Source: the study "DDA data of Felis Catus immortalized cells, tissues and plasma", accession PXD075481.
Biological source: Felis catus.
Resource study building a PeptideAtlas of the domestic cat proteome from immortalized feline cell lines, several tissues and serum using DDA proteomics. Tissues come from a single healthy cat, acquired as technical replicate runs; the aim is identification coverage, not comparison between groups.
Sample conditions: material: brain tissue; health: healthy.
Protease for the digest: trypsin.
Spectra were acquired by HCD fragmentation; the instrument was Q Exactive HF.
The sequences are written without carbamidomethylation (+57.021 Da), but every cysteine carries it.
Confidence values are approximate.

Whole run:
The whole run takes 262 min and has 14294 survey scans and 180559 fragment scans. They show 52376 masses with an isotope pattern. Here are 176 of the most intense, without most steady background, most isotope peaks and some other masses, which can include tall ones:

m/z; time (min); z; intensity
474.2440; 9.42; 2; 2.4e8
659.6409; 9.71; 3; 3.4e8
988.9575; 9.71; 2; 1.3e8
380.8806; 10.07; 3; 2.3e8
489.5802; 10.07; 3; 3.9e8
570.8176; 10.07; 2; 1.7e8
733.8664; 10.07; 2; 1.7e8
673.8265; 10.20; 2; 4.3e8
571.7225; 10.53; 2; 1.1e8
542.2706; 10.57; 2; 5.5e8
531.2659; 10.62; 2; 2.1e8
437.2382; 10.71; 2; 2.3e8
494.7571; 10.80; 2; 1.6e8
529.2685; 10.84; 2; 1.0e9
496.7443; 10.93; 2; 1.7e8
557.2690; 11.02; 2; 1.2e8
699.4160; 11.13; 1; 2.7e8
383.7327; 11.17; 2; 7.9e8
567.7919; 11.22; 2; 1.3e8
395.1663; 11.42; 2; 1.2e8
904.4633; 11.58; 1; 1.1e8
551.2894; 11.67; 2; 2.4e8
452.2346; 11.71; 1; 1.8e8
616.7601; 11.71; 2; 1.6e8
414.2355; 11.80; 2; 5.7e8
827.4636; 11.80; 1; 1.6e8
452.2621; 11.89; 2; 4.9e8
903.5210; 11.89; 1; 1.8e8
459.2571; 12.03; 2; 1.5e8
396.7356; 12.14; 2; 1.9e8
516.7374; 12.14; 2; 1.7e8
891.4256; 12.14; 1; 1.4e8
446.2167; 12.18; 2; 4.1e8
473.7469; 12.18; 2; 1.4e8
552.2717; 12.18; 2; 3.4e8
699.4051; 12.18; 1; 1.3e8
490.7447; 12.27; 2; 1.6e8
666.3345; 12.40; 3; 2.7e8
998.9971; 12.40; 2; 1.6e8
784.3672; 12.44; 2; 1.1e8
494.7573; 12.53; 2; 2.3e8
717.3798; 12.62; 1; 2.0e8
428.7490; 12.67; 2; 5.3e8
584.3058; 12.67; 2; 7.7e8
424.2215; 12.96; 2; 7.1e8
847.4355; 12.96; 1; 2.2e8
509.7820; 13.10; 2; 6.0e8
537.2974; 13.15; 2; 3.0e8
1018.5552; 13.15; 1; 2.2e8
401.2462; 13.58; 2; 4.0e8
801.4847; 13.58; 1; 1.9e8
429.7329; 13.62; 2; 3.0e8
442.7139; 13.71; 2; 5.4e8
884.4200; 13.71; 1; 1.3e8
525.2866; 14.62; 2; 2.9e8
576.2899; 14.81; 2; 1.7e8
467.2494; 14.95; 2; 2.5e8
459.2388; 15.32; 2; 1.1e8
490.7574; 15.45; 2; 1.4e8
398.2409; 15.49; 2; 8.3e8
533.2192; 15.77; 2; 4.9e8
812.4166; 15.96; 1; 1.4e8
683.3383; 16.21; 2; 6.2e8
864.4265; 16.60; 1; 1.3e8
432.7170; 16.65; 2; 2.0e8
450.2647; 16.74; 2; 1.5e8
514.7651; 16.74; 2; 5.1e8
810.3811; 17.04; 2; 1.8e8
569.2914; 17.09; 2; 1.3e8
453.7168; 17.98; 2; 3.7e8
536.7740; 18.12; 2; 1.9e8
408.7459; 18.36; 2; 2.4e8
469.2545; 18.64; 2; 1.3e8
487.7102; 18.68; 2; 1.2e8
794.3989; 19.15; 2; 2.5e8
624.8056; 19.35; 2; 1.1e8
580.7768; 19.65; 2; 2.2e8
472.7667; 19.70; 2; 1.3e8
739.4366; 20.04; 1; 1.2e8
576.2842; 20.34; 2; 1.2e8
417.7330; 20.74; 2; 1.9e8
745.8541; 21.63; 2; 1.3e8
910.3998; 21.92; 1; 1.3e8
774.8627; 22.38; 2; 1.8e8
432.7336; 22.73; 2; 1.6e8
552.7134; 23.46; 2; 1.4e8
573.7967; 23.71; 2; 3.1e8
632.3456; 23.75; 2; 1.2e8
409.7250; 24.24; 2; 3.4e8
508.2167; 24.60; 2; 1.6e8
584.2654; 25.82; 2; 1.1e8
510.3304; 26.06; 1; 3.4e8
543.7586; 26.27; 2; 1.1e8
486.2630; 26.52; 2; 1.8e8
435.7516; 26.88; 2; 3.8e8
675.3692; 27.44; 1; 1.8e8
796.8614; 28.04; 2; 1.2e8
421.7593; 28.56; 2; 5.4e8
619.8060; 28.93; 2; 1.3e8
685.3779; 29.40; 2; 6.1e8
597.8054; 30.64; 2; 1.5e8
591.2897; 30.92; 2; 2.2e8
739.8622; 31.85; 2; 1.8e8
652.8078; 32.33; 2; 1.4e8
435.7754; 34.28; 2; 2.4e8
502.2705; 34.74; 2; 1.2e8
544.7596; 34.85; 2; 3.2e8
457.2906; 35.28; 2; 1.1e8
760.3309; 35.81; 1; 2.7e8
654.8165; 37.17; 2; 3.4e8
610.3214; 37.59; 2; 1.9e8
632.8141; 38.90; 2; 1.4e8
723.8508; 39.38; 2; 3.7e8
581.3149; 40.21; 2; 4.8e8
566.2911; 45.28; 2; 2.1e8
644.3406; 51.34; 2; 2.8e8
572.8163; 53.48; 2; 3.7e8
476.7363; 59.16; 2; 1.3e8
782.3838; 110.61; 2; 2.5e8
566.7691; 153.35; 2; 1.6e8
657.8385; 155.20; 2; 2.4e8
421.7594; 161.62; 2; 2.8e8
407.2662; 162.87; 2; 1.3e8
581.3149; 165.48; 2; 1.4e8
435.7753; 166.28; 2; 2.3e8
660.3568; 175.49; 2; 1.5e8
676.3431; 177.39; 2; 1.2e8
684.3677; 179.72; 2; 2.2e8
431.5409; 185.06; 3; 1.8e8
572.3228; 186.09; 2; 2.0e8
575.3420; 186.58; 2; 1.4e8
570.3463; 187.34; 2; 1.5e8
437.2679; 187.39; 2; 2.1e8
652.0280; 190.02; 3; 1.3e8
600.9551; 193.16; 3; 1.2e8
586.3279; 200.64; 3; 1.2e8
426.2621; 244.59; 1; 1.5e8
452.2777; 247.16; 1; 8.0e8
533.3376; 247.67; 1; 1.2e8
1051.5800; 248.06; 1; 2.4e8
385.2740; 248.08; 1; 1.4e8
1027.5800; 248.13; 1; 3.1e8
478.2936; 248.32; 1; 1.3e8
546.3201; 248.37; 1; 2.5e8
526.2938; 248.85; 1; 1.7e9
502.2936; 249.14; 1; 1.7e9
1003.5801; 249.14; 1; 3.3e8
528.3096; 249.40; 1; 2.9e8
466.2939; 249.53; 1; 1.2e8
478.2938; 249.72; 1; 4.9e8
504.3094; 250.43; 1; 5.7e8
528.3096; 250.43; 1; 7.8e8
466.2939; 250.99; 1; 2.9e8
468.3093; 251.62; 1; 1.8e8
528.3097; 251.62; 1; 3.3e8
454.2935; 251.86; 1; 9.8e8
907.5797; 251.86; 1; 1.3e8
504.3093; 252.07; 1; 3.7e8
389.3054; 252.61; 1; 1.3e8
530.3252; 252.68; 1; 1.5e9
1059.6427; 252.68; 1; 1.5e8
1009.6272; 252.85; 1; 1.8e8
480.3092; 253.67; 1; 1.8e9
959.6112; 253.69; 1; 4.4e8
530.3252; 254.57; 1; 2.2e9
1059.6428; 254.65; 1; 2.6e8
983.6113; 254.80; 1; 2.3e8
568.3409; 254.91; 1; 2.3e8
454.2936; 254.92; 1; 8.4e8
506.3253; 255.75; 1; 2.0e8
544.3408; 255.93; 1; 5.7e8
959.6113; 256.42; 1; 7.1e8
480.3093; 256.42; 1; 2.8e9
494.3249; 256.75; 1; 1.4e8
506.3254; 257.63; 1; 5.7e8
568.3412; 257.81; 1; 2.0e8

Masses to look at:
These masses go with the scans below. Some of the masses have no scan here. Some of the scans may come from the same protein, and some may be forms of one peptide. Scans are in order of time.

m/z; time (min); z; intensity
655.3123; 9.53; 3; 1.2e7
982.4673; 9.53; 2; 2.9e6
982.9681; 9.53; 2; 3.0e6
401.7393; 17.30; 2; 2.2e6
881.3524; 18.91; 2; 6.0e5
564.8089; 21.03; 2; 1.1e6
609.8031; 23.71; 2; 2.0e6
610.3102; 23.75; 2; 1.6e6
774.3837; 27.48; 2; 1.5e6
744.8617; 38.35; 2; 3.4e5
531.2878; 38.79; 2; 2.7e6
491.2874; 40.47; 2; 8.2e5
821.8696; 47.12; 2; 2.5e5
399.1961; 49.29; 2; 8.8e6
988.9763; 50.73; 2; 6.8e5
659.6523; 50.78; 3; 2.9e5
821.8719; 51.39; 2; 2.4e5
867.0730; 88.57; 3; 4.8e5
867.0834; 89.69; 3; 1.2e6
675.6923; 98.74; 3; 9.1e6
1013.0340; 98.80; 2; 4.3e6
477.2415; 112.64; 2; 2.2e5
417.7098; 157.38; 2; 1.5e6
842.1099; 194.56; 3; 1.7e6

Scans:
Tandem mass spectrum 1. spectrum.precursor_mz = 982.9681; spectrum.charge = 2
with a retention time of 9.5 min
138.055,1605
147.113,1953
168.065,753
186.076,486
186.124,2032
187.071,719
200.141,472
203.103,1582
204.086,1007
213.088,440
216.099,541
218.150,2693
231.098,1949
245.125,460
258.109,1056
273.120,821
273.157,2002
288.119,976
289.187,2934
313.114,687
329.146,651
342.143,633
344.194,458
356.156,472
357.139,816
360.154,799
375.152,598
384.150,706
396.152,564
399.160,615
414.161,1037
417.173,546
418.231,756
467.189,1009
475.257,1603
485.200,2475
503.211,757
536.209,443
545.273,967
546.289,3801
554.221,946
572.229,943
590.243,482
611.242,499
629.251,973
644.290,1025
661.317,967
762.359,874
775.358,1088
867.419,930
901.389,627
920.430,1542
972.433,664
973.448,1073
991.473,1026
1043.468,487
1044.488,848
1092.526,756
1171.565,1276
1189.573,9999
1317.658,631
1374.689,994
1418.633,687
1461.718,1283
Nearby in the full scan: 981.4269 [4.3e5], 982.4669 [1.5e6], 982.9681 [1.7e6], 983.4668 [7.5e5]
Marked peaks:
| m/z | ion |
|---|---|
| 147.113 | y1 +K |
| 218.150 | y2 +A |
| 289.187 | y3 +A |
| 418.231 | y4 +E |
| 475.257 | y5 +G |
| 546.289 | y6 +A |
| 661.317 | y7 +D |
| 762.359 | y8 +T |
| 920.430 | y10 +GT |
| 991.473 | y11 +A |
| 1092.526 | y12 +T |
| 1189.573 | y13 +P |
| 1317.658 | y14 +K |
| 1374.689 | y15 +G |
| 1461.718 | y16 +S |
| 867.419 | y20^2 |
| 231.098 | b2 +TE |
| 288.119 | b3 +G |
| 375.152 | b4 +S |
| 503.211 | b6 +GA |
| 590.243 | b7 +S |
| 775.358 | b9 +GK |
| 1044.488 | b12 +PTA |
| 1418.633 | b16 |
| 200.141 | y2-H2O |
| 644.290 | y7-NH3 |
| 1171.565 | y13-H2O |
| 213.088 | b2-H2O |
| 357.139 | b4-H2O |
| 414.161 | b5-H2O |
| 485.200 | b6-H2O |
| 572.229 | b7-H2O |
| 629.251 | b8-H2O |
| 203.103 | a2 |
| 186.124 | int(GK) |
| 187.071 | int(EG) |
| 216.099 | int(SGA) |
| 258.109 | int(AGE) |
| 273.120 | int(GSGA) |
| 273.157 | int(SGK) |
| 329.146 | int(AGEA) |
| 344.194 | int(ASGK) |
Likeliest peptide: TEGSGASGKPTAGTTDAGEAAK selected as M+1
How sure: 0.99

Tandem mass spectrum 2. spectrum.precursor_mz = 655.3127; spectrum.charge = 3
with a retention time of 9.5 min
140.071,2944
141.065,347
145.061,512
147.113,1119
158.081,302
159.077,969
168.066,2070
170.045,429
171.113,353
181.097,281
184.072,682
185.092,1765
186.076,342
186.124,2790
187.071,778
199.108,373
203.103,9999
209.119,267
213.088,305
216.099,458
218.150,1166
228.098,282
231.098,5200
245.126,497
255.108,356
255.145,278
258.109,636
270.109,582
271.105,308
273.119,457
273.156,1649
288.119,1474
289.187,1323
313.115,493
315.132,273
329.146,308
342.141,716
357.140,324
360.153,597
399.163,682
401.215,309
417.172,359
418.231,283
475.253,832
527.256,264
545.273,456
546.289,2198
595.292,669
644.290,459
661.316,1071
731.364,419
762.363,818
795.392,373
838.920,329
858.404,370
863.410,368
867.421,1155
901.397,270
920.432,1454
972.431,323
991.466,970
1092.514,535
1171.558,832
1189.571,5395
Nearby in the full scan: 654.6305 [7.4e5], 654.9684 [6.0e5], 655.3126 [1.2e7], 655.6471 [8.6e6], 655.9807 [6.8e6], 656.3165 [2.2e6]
Marked peaks:
| m/z | ion |
|---|---|
| 147.113 | y1 +K |
| 218.150 | y2 +A |
| 289.187 | y3 +A |
| 418.231 | y4 +E |
| 475.253 | y5 +G |
| 546.289 | y6 +A |
| 661.316 | y7 +D |
| 762.363 | y8 +T |
| 863.410 | y9 +T |
| 920.432 | y10 +G |
| 991.466 | y11 +A |
| 1092.514 | y12 +T |
| 1189.571 | y13 +P |
| 595.292 | y13^2 |
| 731.364 | y16^2 +SGK |
| 795.392 | y18^2 +GA |
| 867.421 | y20^2 +GS |
| 231.098 | b2 +TE |
| 288.119 | b3 +G |
| 644.290 | y7-NH3 |
| 1171.558 | y13-H2O |
| 213.088 | b2-H2O |
| 270.109 | b3-H2O |
| 357.140 | b4-H2O |
| 203.103 | a2 |
| 141.065 | int(AS-H2O) |
| 145.061 | int(GS) |
| 159.077 | int(AS) |
| 171.113 | int(PT-CO) |
| 181.097 | int(PT-H2O) |
| 186.124 | int(GK) |
| 187.071 | int(EG) |
| 199.108 | int(PT) |
| 216.099 | int(SGA) |
| 255.145 | int(SGK-H2O) |
| 258.109 | int(AGE) |
| 273.119 | int(GSGA) |
| 273.156 | int(SGK) |
| 329.146 | int(AGEA) |
Likeliest peptide: TEGSGASGKPTAGTTDAGEAAK
How sure: 0.99

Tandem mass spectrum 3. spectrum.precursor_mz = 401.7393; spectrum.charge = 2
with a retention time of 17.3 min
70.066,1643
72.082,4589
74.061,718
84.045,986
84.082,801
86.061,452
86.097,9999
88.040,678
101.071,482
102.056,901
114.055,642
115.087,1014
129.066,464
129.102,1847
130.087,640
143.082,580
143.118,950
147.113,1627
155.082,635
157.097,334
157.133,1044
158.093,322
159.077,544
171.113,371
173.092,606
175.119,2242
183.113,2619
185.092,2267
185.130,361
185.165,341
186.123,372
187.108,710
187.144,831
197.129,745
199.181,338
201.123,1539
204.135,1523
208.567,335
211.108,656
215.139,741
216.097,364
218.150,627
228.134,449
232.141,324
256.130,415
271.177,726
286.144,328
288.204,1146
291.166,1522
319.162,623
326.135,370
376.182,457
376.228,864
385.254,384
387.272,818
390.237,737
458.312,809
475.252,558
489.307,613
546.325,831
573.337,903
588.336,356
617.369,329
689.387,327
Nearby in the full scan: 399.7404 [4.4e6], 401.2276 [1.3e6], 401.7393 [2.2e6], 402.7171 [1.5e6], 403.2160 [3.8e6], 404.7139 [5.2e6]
Marked peaks:
| m/z | ion |
|---|---|
| 147.113 | y1 +K |
| 204.135 | y2 +G |
| 319.162 | y3 +D |
| 376.182 | y4 +G |
| 475.252 | y5 +V |
| 588.336 | y6 +I |
| 689.387 | y7 +T |
| 215.139 | b2 +LT |
| 129.102 | y1-H2O |
| 130.087 | y1-NH3 |
| 186.123 | y2-H2O |
| 187.108 | y2-NH3 |
| 197.129 | b2-H2O |
| 187.144 | a2 |
| 72.082 | immonium V |
| 74.061 | immonium T |
| 84.082 | immonium K-NH3 |
| 86.097 | immonium L/I |
| 88.040 | immonium D |
Likeliest peptide: LTIVGDGK
How sure: 0.99

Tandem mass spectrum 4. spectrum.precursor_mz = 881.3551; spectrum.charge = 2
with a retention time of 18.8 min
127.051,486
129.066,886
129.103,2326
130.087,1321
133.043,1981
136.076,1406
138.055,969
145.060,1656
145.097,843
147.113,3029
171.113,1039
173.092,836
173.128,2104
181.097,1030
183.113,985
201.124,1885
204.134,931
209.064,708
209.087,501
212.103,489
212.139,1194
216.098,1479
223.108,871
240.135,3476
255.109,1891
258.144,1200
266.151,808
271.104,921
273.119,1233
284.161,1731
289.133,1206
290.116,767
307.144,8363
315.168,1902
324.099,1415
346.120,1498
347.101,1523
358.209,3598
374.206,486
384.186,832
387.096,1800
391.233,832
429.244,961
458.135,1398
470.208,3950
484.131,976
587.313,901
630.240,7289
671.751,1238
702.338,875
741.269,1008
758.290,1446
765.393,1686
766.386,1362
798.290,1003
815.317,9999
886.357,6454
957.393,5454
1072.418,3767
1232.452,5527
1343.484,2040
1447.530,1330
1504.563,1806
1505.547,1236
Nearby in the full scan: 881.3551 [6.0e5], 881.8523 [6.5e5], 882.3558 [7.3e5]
Marked peaks:
| m/z | ion |
|---|---|
| 147.113 | y1 +K |
| 307.144 | y2 +C |
| 470.208 | y3 +Y |
| 630.240 | y4 +C |
| 758.290 | y5 +Q |
| 815.317 | y6 +G |
| 886.357 | y7 +A |
| 957.393 | y8 +A |
| 1072.418 | y9 +D |
| 1232.452 | y10 +C |
| 1447.530 | y12 +SQ |
| 1504.563 | y13 +G |
| 145.060 | b2 +GS |
| 258.144 | b3 +I |
| 315.168 | b4 +G |
| 129.103 | y1-H2O |
| 130.087 | y1-NH3 |
| 289.133 | y2-H2O |
| 290.116 | y2-NH3 |
| 741.269 | y5-NH3 |
| 798.290 | y6-NH3 |
| 1343.484 | y11-NH3 |
| 671.751 | y11-H2O^2 |
| 127.051 | b2-H2O |
| 240.135 | b3-H2O |
| 384.186 | b5-H2O |
| 129.066 | int(AG) |
| 171.113 | int(IG) |
| 216.098 | int(SQ) |
| 255.109 | int(GSQ-H2O) |
| 273.119 | int(GSQ) |
| 324.099 | int(CY) |
| 346.120 | int(GQC) |
| 347.101 | int(CDA) |
| 484.131 | int(CYC) |
| 133.043 | immonium C(cam) |
| 136.076 | immonium Y |
Likeliest peptide: GSIGSQCDAAGQCYCK
How sure: 0.99
Probably co-isolated: VTTVDSTQQVDGTAPGGK (2+), giving b2 201.124, y2 204.134, y4 358.209, y5 429.244, y7 587.313, y8 702.338

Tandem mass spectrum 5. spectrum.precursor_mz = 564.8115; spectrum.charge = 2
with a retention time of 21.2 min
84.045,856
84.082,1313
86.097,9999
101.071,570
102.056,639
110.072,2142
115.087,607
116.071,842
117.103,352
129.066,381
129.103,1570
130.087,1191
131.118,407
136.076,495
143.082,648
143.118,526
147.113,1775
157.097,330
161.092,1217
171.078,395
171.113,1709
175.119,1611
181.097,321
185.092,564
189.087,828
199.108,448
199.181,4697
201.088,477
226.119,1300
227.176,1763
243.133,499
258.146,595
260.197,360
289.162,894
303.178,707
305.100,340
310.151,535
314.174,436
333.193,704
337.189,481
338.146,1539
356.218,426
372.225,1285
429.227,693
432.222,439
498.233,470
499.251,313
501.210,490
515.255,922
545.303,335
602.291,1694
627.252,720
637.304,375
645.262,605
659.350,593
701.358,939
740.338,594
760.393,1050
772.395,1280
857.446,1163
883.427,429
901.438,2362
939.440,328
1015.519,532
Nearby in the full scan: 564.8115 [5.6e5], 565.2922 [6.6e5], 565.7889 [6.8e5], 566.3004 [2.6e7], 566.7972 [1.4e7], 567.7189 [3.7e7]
Marked peaks:
| m/z | ion |
|---|---|
| 175.119 | y1 +R |
| 303.178 | y2 +Q |
| 432.222 | y3 +E |
| 545.303 | y4 +L |
| 659.350 | y5 +N |
| 760.393 | y6 +T |
| 857.446 | y7 +P |
| 429.227 | y7^2 |
| 1015.519 | y9 +GT |
| 171.113 | b2 +IG |
| 499.251 | y9-H2O^2 |
| 143.118 | a2 |
| 84.045 | immonium E-H2O |
| 86.097 | immonium L/I |
| 101.071 | immonium Q |
| 102.056 | immonium E |
Likeliest peptide: IGTPTNLEQR
How sure: 0.99
Probably co-isolated: IIEAVSPENR (2+), giving b2 227.176, y2 289.162, b3 356.218, y4 515.255, y5 602.291, y6 701.358, y7 772.395, y8 901.438

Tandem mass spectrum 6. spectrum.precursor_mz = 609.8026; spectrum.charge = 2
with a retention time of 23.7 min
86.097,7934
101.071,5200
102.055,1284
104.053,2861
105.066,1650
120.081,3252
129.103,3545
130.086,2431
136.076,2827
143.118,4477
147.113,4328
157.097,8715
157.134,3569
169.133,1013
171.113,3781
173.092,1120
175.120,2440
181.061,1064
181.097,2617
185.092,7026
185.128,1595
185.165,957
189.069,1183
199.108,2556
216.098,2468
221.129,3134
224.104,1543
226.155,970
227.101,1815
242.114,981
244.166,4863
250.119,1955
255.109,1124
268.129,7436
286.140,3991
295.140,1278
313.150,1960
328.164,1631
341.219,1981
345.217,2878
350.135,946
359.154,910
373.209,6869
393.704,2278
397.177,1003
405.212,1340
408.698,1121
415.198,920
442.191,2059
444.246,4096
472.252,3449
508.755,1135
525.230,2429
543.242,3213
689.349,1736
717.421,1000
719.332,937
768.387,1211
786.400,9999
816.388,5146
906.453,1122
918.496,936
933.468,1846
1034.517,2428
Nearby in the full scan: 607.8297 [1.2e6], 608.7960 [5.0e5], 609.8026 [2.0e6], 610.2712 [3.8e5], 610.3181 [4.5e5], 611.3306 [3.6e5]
Marked peaks:
| m/z | ion |
|---|---|
| 147.113 | y1 +K |
| 244.166 | y2 +P |
| 345.217 | y3 +T |
| 689.349 | y6 +SQE |
| 786.400 | y7 +P |
| 393.704 | y7^2 |
| 933.468 | y8 +F |
| 1034.517 | y9 +T |
| 185.092 | b2 +SP |
| 286.140 | b3 +T |
| 129.103 | y1-H2O |
| 130.086 | y1-NH3 |
| 226.155 | y2-H2O |
| 768.387 | y7-H2O |
| 508.755 | y9-H2O^2 |
| 268.129 | b3-H2O |
| 415.198 | b4-H2O |
| 157.097 | a2 |
| 295.140 | int(PSQ-H2O) |
| 313.150 | int(PSQ) |
| 359.154 | int(QET) |
| 442.191 | int(PSQE) |
| 543.242 | int(PSQET) |
| 101.071 | immonium Q |
| 102.055 | immonium E |
| 120.081 | immonium F |
Likeliest peptide: SPTFPSQETPK
How sure: 0.99

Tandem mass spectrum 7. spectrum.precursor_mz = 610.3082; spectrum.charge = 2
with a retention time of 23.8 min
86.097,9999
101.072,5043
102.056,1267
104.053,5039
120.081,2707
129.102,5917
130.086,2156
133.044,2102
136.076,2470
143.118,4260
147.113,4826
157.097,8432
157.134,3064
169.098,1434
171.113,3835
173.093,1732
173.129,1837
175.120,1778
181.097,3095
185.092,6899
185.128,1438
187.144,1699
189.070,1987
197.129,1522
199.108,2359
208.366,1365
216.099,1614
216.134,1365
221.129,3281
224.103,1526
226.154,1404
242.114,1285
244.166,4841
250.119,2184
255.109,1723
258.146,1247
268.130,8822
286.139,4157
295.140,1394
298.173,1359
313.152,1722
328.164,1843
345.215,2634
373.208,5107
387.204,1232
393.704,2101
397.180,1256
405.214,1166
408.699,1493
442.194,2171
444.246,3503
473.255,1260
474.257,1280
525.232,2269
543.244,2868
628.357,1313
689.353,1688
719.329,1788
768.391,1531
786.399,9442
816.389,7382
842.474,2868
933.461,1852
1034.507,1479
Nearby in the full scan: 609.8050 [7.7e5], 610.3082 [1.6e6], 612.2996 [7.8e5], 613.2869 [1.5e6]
Marked peaks:
| m/z | ion |
|---|---|
| 147.113 | y1 +K |
| 244.166 | y2 +P |
| 345.215 | y3 +T |
| 474.257 | y4 +E |
| 689.353 | y6 +SQ |
| 786.399 | y7 +P |
| 393.704 | y7^2 |
| 933.461 | y8 +F |
| 1034.507 | y9 +T |
| 185.092 | b2 +SP |
| 286.139 | b3 +T |
| 129.102 | y1-H2O |
| 130.086 | y1-NH3 |
| 226.154 | y2-H2O |
| 768.391 | y7-H2O |
| 268.130 | b3-H2O |
| 157.097 | a2 |
| 258.146 | a3 |
| 295.140 | int(PSQ-H2O) |
| 313.152 | int(PSQ) |
| 442.194 | int(PSQE) |
| 543.244 | int(PSQET) |
| 101.072 | immonium Q |
| 102.056 | immonium E |
| 120.081 | immonium F |
Likeliest peptide: SPTFPSQETPK selected as M+1
How sure: 0.99

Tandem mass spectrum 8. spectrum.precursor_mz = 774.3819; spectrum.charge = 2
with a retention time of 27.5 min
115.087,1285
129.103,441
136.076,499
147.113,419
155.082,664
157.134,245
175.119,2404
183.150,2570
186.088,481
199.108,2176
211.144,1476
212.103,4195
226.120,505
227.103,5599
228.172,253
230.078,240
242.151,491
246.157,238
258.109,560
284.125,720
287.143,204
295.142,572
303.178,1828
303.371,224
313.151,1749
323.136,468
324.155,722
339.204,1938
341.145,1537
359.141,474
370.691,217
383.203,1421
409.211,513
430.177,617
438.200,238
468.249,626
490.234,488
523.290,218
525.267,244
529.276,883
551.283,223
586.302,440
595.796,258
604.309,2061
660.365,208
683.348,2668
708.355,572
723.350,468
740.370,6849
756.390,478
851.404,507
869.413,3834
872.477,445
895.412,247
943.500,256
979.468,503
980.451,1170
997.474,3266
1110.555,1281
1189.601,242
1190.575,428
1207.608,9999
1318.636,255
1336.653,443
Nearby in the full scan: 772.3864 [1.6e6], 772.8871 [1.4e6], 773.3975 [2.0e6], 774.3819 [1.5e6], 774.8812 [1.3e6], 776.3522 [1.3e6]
Marked peaks:
| m/z | ion |
|---|---|
| 175.119 | y1 +R |
| 246.157 | y2 +A |
| 303.178 | y3 +G |
| 529.276 | y5 +PE |
| 586.302 | y6 +G |
| 683.348 | y7 +P |
| 740.370 | y8 +G |
| 370.691 | y8^2 |
| 869.413 | y9 +E |
| 997.474 | y10 +Q |
| 1110.555 | y11 +L |
| 1207.608 | y12 +P |
| 604.309 | y12^2 |
| 1336.653 | y13 +E |
| 212.103 | b3 +GGP |
| 341.145 | b4 +E |
| 438.200 | b5 +P |
| 551.283 | b6 +L |
| 723.350 | y8-NH3 |
| 851.404 | y9-H2O |
| 979.468 | y10-H2O |
| 980.451 | y10-NH3 |
| 490.234 | y10-H2O^2 |
| 1189.601 | y12-H2O |
| 1190.575 | y12-NH3 |
| 595.796 | y12-NH3^2 |
| 1318.636 | y13-H2O |
| 708.355 | y14-H2O^2 |
| 323.136 | b4-H2O |
| 313.151 | a4 |
| 523.290 | a6 |
| 155.082 | int(GP) |
| 183.150 | int(PL-CO) |
| 199.108 | int(PE-CO) |
| 211.144 | int(PL) |
| 227.103 | int(PE) |
| 242.151 | int(LQ) |
| 258.109 | int(QE) |
| 284.125 | int(GPE) |
| 324.155 | int(PEP) |
| 339.204 | int(PLQ) |
| 468.249 | int(EPLQ) |
| 525.267 | int(PLQEG) |
Likeliest peptide: GGPEPLQEGPGPEGAR
How sure: 0.99

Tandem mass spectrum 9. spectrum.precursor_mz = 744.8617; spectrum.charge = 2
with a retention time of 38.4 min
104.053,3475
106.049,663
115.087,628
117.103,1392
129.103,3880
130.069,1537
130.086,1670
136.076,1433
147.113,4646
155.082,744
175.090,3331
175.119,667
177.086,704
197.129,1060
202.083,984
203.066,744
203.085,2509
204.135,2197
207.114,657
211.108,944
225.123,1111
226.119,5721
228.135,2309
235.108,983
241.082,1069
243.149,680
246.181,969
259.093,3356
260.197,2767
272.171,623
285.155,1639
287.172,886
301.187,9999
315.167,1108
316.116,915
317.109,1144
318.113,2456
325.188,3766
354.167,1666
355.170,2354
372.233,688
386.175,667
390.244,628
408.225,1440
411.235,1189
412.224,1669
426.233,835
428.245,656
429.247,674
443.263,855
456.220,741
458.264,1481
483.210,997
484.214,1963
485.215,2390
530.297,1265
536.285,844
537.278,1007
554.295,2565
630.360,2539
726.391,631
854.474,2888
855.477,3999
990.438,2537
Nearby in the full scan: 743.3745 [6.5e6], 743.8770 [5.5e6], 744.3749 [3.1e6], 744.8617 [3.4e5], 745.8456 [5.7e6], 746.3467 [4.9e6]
Marked peaks:
| m/z | ion |
|---|---|
| 147.113 | y1 +K |
| 246.181 | y2 +V |
| 458.264 | y4 +PD |
| 990.438 | y9 |
| 228.135 | b2 +VQ |
| 285.155 | b3 +G |
| 129.103 | y1-H2O |
| 130.086 | y1-NH3 |
| 211.108 | b2-NH3 |
| 104.053 | immonium M |
Likeliest peptide: VQGVDPGCMSPDVK
How sure: 0.90
Probably co-isolated: MADSGGLPQVTQPGK (2+), giving b2 203.085, y2 204.135, y3 301.187, b3 318.113, y4 429.247, y5 530.297, y8 854.474

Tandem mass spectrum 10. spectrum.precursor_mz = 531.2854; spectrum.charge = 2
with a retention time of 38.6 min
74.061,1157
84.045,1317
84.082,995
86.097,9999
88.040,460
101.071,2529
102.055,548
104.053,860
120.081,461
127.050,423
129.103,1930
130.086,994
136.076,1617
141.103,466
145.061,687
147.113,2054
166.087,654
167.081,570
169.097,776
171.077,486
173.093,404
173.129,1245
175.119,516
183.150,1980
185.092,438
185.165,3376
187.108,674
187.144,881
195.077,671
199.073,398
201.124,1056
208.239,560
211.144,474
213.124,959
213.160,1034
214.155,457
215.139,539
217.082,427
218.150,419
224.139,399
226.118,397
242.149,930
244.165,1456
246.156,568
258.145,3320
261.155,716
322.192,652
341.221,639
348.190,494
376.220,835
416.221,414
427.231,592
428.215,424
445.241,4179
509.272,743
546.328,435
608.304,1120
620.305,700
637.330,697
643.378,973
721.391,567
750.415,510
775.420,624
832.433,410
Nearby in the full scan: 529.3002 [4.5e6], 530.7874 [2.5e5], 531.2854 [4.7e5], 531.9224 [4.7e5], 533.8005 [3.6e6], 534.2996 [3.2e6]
Marked peaks:
| m/z | ion |
|---|---|
| 147.113 | y1 +K |
| 244.165 | y2 +P |
| 201.124 | b2 +LS |
| 129.103 | y1-H2O |
| 130.086 | y1-NH3 |
| 173.129 | a2 |
| 74.061 | immonium T |
| 84.082 | immonium K-NH3 |
| 86.097 | immonium L/I |
| 104.053 | immonium M |
Likeliest peptide: LSTSAMNLPK
How sure: 0.90

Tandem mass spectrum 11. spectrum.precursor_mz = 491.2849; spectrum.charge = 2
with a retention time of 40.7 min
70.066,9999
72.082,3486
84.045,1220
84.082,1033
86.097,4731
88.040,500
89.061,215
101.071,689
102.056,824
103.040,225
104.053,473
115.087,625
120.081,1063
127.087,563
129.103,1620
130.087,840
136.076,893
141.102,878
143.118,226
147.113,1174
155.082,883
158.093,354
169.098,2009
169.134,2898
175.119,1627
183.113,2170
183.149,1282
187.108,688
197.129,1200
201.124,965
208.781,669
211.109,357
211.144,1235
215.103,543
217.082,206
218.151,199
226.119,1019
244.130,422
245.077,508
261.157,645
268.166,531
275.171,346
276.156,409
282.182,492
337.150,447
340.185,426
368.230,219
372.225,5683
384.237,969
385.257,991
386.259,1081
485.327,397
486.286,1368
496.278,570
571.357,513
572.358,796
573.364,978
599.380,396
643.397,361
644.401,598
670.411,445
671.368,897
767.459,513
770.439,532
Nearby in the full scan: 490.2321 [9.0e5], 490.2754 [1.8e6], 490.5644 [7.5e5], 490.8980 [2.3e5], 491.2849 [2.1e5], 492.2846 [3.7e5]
Marked peaks:
| m/z | ion |
|---|---|
| 147.113 | y1 +K |
| 276.156 | y2 +E |
| 486.286 | y4 +PL |
| 599.380 | y5 +L |
| 670.411 | y6 +A |
| 767.459 | y7 +P |
| 384.237 | y7^2 |
| 215.103 | b2 +VD |
| 496.278 | b5 +PAL |
| 129.103 | y1-H2O |
| 130.087 | y1-NH3 |
| 187.108 | a2 |
| 282.182 | int(PAL) |
| 340.185 | int(PLE) |
| 70.066 | immonium P |
| 72.082 | immonium V |
| 84.045 | immonium E-H2O |
| 84.082 | immonium K-NH3 |
| 86.097 | immonium L/I |
| 88.040 | immonium D |
| 102.056 | immonium E |
Likeliest peptide: VDPALPLEK
How sure: 0.99

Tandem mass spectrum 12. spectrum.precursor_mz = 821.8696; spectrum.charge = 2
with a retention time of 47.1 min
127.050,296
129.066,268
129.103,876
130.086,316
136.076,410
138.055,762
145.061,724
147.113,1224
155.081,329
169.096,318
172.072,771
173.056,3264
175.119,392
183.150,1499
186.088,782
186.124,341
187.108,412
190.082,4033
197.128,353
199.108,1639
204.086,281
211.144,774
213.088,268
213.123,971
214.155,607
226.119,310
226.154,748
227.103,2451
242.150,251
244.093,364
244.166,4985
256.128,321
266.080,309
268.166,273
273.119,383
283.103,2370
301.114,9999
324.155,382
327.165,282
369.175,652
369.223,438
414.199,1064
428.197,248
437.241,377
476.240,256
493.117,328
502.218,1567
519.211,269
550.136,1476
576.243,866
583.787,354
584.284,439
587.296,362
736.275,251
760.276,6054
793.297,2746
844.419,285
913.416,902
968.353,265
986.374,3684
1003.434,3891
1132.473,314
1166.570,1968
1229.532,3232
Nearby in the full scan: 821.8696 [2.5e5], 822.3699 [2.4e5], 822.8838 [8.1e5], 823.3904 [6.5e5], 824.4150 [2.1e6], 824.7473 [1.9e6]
Marked peaks:
| m/z | ion |
|---|---|
| 147.113 | y1 +K |
| 244.166 | y2 +P |
| 576.243 | y5 +GCD |
| 736.275 | y6 +C |
| 793.297 | y7 +G |
| 1003.434 | y9 +PI |
| 502.218 | y9^2 |
| 1132.473 | y10 +E |
| 1229.532 | y11 +P |
| 173.056 | b2 +DG |
| 301.114 | b3 +Q |
| 414.199 | b4 +L |
| 129.103 | y1-H2O |
| 130.086 | y1-NH3 |
| 226.154 | y2-H2O |
| 283.103 | b3-H2O |
| 145.061 | a2 |
| 273.119 | a3 |
| 183.150 | int(LP-CO) |
| 186.088 | int(GQ) |
| 199.108 | int(PE-CO) |
| 211.144 | int(LP) |
| 213.088 | int(DP) |
| 214.155 | int(QL-CO) |
| 227.103 | int(PE) |
| 242.150 | int(QL) |
| 268.166 | int(PIG) |
| 324.155 | int(PEP) |
| 428.197 | int(PIGC) |
| 437.241 | int(LPEP) |
| 493.117 | int(CGCD) |
Likeliest peptide: DGQLPEPIGCGCDPK
How sure: 0.99

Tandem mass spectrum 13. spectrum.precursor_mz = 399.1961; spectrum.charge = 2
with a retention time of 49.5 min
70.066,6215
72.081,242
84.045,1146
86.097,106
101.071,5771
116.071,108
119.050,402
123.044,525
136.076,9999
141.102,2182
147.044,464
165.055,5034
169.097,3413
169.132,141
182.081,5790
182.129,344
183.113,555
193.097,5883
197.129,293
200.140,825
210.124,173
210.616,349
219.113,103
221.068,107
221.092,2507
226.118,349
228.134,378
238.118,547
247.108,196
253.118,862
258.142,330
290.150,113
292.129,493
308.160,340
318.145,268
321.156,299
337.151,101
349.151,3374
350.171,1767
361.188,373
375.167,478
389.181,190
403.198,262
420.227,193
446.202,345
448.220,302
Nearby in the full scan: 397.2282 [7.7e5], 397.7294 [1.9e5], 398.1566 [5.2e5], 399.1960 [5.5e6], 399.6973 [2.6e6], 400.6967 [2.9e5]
Marked peaks:
| m/z | ion |
|---|---|
| 182.081 | y1 +Y |
| 253.118 | y2 +A |
| 350.171 | y3 +P |
| 221.092 | b2 +GY |
| 349.151 | b3 +Q |
| 448.220 | b4 +V |
| 193.097 | a2 |
| 321.156 | a3 |
| 420.227 | a4 |
| 141.102 | int(PA-CO) |
| 169.097 | int(PA) |
| 197.129 | int(VP) |
| 200.140 | int(QV-CO) |
| 228.134 | int(QV) |
| 292.129 | int(YQ) |
| 70.066 | immonium P |
| 72.081 | immonium V |
| 84.045 | immonium Q-NH3 |
| 101.071 | immonium Q |
| 136.076 | immonium Y |
Likeliest peptide: GYQVPAY
How sure: 0.98

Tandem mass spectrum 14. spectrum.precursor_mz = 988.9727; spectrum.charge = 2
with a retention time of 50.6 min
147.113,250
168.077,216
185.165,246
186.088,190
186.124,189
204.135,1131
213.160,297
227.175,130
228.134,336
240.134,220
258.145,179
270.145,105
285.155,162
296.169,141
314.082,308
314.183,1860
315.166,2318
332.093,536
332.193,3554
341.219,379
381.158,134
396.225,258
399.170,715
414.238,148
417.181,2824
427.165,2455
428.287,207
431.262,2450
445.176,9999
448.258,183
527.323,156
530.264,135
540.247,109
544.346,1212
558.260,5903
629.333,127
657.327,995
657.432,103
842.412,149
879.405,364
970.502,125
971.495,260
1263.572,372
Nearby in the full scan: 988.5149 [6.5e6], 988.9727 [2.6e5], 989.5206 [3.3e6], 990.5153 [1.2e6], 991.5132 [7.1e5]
Marked peaks:
| m/z | ion |
|---|---|
| 147.113 | y1 +K |
| 204.135 | y2 +G |
| 448.258 | y4 +PF |
| 879.405 | y8 |
| 540.247 | y10^2 +EA |
| 1263.572 | y12 +PS |
| 258.145 | b3 +VAS |
| 186.124 | y2-H2O |
| 240.134 | b3-H2O |
Likeliest peptide: VASVAQSAPSEAPSCSPFGK
How sure: 0.90

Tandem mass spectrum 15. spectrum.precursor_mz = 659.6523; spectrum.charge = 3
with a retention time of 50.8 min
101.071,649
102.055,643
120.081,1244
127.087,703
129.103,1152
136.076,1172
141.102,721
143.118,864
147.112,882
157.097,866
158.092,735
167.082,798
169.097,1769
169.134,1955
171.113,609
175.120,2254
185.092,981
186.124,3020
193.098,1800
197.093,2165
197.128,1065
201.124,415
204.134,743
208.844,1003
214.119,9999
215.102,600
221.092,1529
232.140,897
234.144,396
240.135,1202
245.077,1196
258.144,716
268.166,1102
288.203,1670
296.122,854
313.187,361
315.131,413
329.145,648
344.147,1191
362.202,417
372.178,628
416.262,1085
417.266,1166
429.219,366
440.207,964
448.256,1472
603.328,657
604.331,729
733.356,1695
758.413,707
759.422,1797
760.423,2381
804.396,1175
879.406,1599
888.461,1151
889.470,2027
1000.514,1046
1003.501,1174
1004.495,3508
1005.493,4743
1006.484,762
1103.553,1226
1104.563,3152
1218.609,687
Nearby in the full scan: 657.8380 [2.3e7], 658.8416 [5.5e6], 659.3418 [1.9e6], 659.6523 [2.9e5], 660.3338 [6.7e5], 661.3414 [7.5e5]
The same neutral mass as scan 14, in a different charge state and at about the same time. Shared peaks include that scan's b3, y1, y2, y4 and y8.
Marked peaks:
| m/z | ion |
|---|---|
| 147.112 | y1 +K |
| 204.134 | y2 +G |
| 448.256 | y4 +PF |
| 879.406 | y8 |
| 440.207 | y8^2 |
| 171.113 | b2 +VA |
| 258.144 | b3 +S |
| 129.103 | y1-H2O |
| 186.124 | y2-H2O |
| 240.135 | b3-H2O |
| 143.118 | a2 |
| 101.071 | immonium Q |
| 102.055 | immonium E |
| 120.081 | immonium F |
Likeliest peptide: VASVAQSAPSEAPSCSPFGK
How sure: 0.90

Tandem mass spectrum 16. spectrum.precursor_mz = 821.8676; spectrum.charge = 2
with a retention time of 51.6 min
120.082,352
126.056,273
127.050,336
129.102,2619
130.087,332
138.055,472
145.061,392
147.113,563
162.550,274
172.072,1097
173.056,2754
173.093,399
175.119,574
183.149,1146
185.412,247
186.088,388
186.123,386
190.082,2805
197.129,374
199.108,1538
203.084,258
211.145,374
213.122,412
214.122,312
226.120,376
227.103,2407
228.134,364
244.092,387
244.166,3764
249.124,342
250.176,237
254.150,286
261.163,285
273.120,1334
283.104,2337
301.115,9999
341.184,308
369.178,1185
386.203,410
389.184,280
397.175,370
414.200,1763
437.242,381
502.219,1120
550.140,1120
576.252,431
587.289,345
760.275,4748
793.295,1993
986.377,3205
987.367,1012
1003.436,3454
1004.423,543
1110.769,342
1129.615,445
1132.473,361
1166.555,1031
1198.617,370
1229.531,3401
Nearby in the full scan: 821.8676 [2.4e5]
The same precursor as scan 12, but 4 min later. Shared peaks include scan 12's b4, y1, y2, y7, y9, y9^2, y10 and y11.
Marked peaks:
| m/z | ion |
|---|---|
| 147.113 | y1 +K |
| 244.166 | y2 +P |
| 793.295 | y7 |
| 1003.436 | y9 +PI |
| 502.219 | y9^2 |
| 1132.473 | y10 +E |
| 1229.531 | y11 +P |
| 173.056 | b2 +DG |
| 301.115 | b3 +Q |
| 414.200 | b4 +L |
| 129.102 | y1-H2O |
| 130.087 | y1-NH3 |
| 341.184 | y3-H2O |
| 283.104 | b3-H2O |
| 397.175 | b4-NH3 |
| 145.061 | a2 |
| 273.120 | a3 |
| 386.203 | a4 |
| 183.149 | int(LP-CO) |
| 186.088 | int(GQ) |
| 199.108 | int(PE-CO) |
| 211.145 | int(LP) |
| 227.103 | int(PE) |
| 437.242 | int(LPEP) |
Likeliest peptide: DGQLPEPIGCGCDPK
How sure: 0.99

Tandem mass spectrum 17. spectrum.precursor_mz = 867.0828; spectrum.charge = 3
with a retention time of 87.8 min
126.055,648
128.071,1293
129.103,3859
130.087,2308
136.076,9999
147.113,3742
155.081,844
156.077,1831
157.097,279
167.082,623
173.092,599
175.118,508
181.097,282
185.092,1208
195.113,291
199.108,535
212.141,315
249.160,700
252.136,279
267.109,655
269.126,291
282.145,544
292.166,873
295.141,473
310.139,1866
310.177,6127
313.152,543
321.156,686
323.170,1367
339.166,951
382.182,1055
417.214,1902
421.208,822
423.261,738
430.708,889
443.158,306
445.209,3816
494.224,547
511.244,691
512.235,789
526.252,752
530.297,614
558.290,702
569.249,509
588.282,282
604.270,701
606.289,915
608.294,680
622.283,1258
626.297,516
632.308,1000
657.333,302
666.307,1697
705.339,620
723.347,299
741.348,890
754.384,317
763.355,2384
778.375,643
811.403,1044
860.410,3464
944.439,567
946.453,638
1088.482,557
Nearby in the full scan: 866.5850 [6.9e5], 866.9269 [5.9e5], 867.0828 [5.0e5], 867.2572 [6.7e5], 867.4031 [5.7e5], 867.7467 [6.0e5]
Marked peaks:
| m/z | ion |
|---|---|
| 156.077 | y1 +H |
| 512.235 | y4 +PMQ |
| 569.249 | y5 +G |
| 666.307 | y6 +P |
| 763.355 | y7 +P |
| 382.182 | y7^2 |
| 860.410 | y8 +P |
| 430.708 | y8^2 |
| 741.348 | y14^2 |
| 173.092 | b2 +AT |
| 511.244 | b6 |
| 267.109 | y2-NH3 |
| 944.439 | y18-NH3^2 |
| 155.081 | b2-H2O |
| 252.136 | b3-H2O |
| 778.375 | b9-H2O |
| 282.145 | int(PSP) |
| 292.166 | int(PPP) |
| 295.141 | int(PSQ-H2O) |
| 310.139 | int(PPD) |
| 313.152 | int(PSQ) |
| 323.170 | int(PPQ) |
| 339.166 | int(PGPS) |
| 494.224 | int(PPDPS) |
| 622.283 | int(PPDPSQ) |
| 632.308 | int(PPQPPD) |
Likeliest peptide: ATPGPSPSTPPQPPDPSQPPPGPMQH
How sure: 0.90

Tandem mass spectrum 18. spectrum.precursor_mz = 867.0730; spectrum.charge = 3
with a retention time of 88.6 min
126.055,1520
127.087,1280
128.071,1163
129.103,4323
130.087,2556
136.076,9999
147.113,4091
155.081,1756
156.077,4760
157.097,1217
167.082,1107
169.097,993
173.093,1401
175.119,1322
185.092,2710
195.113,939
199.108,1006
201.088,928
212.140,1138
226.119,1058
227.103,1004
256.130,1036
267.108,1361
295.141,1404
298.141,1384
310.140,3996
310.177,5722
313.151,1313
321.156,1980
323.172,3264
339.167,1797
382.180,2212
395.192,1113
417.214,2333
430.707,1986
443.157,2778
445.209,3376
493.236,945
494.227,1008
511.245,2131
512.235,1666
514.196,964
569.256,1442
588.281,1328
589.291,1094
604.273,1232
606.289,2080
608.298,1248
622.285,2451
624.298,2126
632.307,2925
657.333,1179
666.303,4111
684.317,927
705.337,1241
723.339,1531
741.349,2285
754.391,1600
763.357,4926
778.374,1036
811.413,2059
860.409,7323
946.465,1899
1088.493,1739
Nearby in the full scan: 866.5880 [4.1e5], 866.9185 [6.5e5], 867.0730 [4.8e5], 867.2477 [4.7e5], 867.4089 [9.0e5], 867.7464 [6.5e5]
Same precursor as scan 17. Shared peaks include scan 17's y4, y5, y6, y7, y7^2, y8, y8^2 and y14^2.
Marked peaks:
| m/z | ion |
|---|---|
| 156.077 | y1 +H |
| 512.235 | y4 +PMQ |
| 569.256 | y5 +G |
| 666.303 | y6 +P |
| 763.357 | y7 +P |
| 382.180 | y7^2 |
| 860.409 | y8 +P |
| 430.707 | y8^2 |
| 741.349 | y14^2 |
| 1088.493 | y21^2 |
| 173.093 | b2 +AT |
| 511.245 | b6 |
| 608.298 | b7 +P |
| 267.108 | y2-NH3 |
| 684.317 | y13-NH3^2 |
| 155.081 | b2-H2O |
| 493.236 | b6-H2O |
| 778.374 | b9-H2O |
| 256.130 | int(TPG) |
| 295.141 | int(PSQ-H2O) |
| 310.140 | int(PPD) |
| 313.151 | int(PSQ) |
| 323.172 | int(PPQ) |
| 339.167 | int(PGPS) |
| 494.227 | int(PPDPS) |
| 622.285 | int(PPDPSQ) |
| 632.307 | int(PPQPPD) |
Likeliest peptide: ATPGPSPSTPPQPPDPSQPPPGPMQH
How sure: 0.90

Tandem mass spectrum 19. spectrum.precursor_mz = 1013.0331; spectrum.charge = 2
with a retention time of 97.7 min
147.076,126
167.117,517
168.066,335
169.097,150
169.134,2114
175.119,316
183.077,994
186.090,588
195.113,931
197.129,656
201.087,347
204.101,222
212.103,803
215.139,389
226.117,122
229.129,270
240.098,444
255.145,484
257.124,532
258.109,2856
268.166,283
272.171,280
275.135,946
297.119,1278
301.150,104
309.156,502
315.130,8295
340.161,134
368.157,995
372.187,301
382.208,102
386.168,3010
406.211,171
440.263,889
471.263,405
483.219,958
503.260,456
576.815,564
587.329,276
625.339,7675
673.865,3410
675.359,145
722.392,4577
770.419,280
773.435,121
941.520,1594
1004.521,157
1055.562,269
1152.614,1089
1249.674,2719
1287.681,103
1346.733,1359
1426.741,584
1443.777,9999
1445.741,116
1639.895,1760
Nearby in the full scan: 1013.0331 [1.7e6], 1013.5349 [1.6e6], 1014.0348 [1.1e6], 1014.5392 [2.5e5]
Marked peaks:
| m/z | ion |
|---|---|
| 175.119 | y1 +R |
| 272.171 | y2 +P |
| 440.263 | y4 +PA |
| 587.329 | y5 +F |
| 773.435 | y7 +VS |
| 941.520 | y9 +PA |
| 1055.562 | y10 +N |
| 1152.614 | y11 +P |
| 576.815 | y11^2 |
| 1249.674 | y12 +P |
| 625.339 | y12^2 |
| 1346.733 | y13 +P |
| 673.865 | y13^2 |
| 1443.777 | y14 +P |
| 722.392 | y14^2 |
| 1639.895 | y16 +PV |
| 201.087 | b2 +(ac)-SA |
| 258.109 | b3 +G |
| 315.130 | b4 +G |
| 386.168 | b5 +A |
| 483.219 | b6 +P |
| 255.145 | y2-NH3 |
| 1426.741 | y14-NH3 |
| 183.077 | b2-H2O |
| 240.098 | b3-H2O |
| 297.119 | b4-H2O |
| 368.157 | b5-H2O |
| 1004.521 | parent-NH3^2 |
| 167.117 | int(PP-CO) |
| 169.097 | int(AP) |
| 169.134 | int(PV-CO) |
| 195.113 | int(PP) |
| 197.129 | int(PV) |
| 212.103 | int(PN) |
| 226.117 | int(GAP) |
| 257.124 | int(AGGA) |
| 268.166 | int(APV) |
| 309.156 | int(PPN) |
| 382.208 | int(NPAV) |
| 406.211 | int(PPPN) |
| 503.260 | int(PPPPN) |
Likeliest peptide: (ac)-SAGGAPVPPPPNPAVSFPAPR
How sure: 0.99

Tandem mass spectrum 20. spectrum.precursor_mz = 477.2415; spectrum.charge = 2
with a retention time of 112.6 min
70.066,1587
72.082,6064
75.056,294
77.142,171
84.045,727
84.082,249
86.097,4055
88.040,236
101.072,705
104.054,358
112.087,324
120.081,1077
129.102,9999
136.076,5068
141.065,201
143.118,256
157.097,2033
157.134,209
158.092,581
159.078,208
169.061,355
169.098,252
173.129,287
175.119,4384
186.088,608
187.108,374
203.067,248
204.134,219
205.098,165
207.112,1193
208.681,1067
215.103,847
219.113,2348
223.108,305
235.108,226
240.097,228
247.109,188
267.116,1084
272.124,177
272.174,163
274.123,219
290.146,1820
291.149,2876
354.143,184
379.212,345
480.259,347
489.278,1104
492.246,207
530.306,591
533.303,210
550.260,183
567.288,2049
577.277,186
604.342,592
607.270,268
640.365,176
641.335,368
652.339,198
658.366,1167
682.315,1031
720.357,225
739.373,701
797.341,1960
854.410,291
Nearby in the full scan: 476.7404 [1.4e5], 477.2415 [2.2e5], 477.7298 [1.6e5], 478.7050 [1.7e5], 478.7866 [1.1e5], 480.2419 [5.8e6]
Marked peaks:
| m/z | ion |
|---|---|
| 175.119 | y1 +R |
| 489.278 | y5 |
| 652.339 | y6 +Y |
| 739.373 | y7 +S |
| 854.410 | y8 +D |
| 215.103 | b2 +VD |
| 158.092 | y1-NH3 |
| 187.108 | a2 |
| 72.082 | immonium V |
| 86.097 | immonium L/I |
| 88.040 | immonium D |
| 112.087 | immonium R-NH3 |
| 136.076 | immonium Y |
Likeliest peptide: VDSYGGSLR
How sure: 0.60

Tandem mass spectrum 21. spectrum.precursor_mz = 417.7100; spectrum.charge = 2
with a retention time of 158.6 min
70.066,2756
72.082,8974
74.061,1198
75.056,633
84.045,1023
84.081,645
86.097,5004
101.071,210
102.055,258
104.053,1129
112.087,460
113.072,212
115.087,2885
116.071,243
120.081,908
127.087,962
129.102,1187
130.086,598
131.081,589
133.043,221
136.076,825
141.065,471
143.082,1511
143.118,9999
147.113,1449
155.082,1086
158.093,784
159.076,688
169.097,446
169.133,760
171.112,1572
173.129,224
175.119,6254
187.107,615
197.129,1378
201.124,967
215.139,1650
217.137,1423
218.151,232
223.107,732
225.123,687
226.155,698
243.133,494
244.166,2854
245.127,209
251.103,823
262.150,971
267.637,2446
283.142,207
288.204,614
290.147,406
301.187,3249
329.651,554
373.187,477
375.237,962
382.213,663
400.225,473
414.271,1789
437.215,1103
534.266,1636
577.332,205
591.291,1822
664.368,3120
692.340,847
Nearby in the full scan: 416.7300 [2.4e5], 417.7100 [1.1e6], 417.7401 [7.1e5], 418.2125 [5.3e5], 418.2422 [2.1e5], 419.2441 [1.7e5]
Marked peaks:
| m/z | ion |
|---|---|
| 175.119 | y1 +R |
| 290.147 | y2 +D |
| 437.215 | y3 +F |
| 534.266 | y4 +P |
| 267.637 | y4^2 |
| 591.291 | y5 +G |
| 692.340 | y6 +T |
| 143.082 | b2 +AA |
| 158.093 | y1-NH3 |
| 373.187 | y7-H2O^2 |
| 283.142 | b4-H2O |
| 115.087 | a2 |
| 70.066 | immonium P |
| 74.061 | immonium T |
| 112.087 | immonium R-NH3 |
| 120.081 | immonium F |
Likeliest peptide: AATGPFDR
How sure: 0.99

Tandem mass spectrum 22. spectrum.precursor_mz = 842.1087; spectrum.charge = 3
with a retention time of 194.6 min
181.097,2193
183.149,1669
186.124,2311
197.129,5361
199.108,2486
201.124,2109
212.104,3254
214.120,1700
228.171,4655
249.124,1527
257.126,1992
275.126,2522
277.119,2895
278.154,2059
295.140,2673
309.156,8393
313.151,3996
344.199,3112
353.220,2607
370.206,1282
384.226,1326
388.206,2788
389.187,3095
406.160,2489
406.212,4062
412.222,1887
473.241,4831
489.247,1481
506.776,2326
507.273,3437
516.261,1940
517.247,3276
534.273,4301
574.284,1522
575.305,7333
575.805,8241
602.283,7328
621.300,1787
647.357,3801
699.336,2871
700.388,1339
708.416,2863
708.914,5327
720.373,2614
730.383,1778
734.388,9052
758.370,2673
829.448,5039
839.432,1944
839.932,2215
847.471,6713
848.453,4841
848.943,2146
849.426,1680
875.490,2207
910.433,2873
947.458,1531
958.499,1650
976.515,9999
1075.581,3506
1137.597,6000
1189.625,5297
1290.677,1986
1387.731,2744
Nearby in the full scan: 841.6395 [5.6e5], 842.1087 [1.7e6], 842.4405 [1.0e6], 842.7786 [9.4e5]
Marked peaks:
| m/z | ion |
|---|---|
| 278.154 | y2 +MK |
| 406.212 | y3 +Q |
| 534.273 | y4 +Q |
| 647.357 | y5 +L |
| 734.388 | y6 +S |
| 847.471 | y7 +L |
| 976.515 | y8 +E |
| 1075.581 | y9 +V |
| 1189.625 | y10 +N |
| 1290.677 | y11 +T |
| 1387.731 | y12 +P |
| 228.171 | b2 +VK |
| 829.448 | b7 |
| 1137.597 | b10 +PPN |
| 839.432 | b15^2 |
| 389.187 | y3-NH3 |
| 516.261 | y4-H2O |
| 517.247 | y4-NH3 |
| 958.499 | y8-H2O |
| 839.932 | y15-NH3^2 |
| 295.140 | int(NPT-H2O) |
| 309.156 | int(PPN) |
| 313.151 | int(NPT) |
| 344.199 | int(PVF) |
| 406.160 | int(FEE) |
| 412.222 | int(PTNV) |
| 473.241 | int(PVFE) |
| 602.283 | int(PVFEE) |
| 621.300 | int(PPNPTN) |
| 699.336 | int(PVFEEP) |
Likeliest peptide: VKPVFEEPPNPTNVELSLQQMK
How sure: 0.99

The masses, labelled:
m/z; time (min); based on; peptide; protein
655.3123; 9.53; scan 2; TEGSGASGKPTAGTTDAGEAAK; XPC
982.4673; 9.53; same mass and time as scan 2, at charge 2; TEGSGASGKPTAGTTDAGEAAK; XPC
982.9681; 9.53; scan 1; TEGSGASGKPTAGTTDAGEAAK selected as M+1; XPC
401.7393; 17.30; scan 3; LTIVGDGK; GRIA2
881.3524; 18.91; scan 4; GSIGSQCDAAGQCYCK; HSPG2
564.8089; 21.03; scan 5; IGTPTNLEQR; HSPG2
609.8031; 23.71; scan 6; SPTFPSQETPK; XPC
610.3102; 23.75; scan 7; SPTFPSQETPK selected as M+1; XPC
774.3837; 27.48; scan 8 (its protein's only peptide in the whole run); GGPEPLQEGPGPEGAR; Coronin (A0ABI7WHQ9) (rests on one peptide)
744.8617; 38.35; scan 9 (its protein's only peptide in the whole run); VQGVDPGCMSPDVK; LIMK1 (rests on one peptide)
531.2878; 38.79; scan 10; LSTSAMNLPK; XPC
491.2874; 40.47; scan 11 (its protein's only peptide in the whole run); VDPALPLEK; SHD (rests on one peptide)
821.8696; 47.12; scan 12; DGQLPEPIGCGCDPK; HSPG2
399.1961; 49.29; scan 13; GYQVPAY; SYNGR3
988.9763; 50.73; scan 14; VASVAQSAPSEAPSCSPFGK; MPP1
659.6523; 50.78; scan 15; VASVAQSAPSEAPSCSPFGK; MPP1
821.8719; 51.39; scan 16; DGQLPEPIGCGCDPK; HSPG2
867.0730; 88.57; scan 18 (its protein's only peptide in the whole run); ATPGPSPSTPPQPPDPSQPPPGPMQH; E3 ubiquitin-protein ligase PPP1R11 (A0ABI7XMY9) (rests on one peptide)
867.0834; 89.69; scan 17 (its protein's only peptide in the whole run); ATPGPSPSTPPQPPDPSQPPPGPMQH; E3 ubiquitin-protein ligase PPP1R11 (A0ABI7XMY9) (rests on one peptide)
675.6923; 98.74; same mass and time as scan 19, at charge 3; (ac)-SAGGAPVPPPPNPAVSFPAPR; MAL2
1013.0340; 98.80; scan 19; (ac)-SAGGAPVPPPPNPAVSFPAPR; MAL2
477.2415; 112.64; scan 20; VDSYGGSLR (uncertain); HSPG2, if the peptide is right
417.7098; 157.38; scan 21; AATGPFDR; NANS
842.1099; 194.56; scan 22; VKPVFEEPPNPTNVELSLQQMK; NANS

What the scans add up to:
- Scans 1, 2, 6, 7 and 10: 3 peptides of MAP7 domain containing 2 (XPC, A0ABI7VXS1). These scans cover residues 165-174, 351-361 and 410-431 of its 759 residues.
- Scans 4, 5, 12 and 16: 3 peptides of Heparan sulfate proteoglycan 2 (HSPG2, A0ABI8AJX6). These scans cover residues 1283-1313 and 3177-3186 of its 4418 residues. Scan 20 may belong here too.
- Scans 21 and 22: 2 peptides of Tropomodulin 2 (NANS, A0ABI7ZPZ1). These scans cover residues 59-66 and 172-193 of its 424 residues.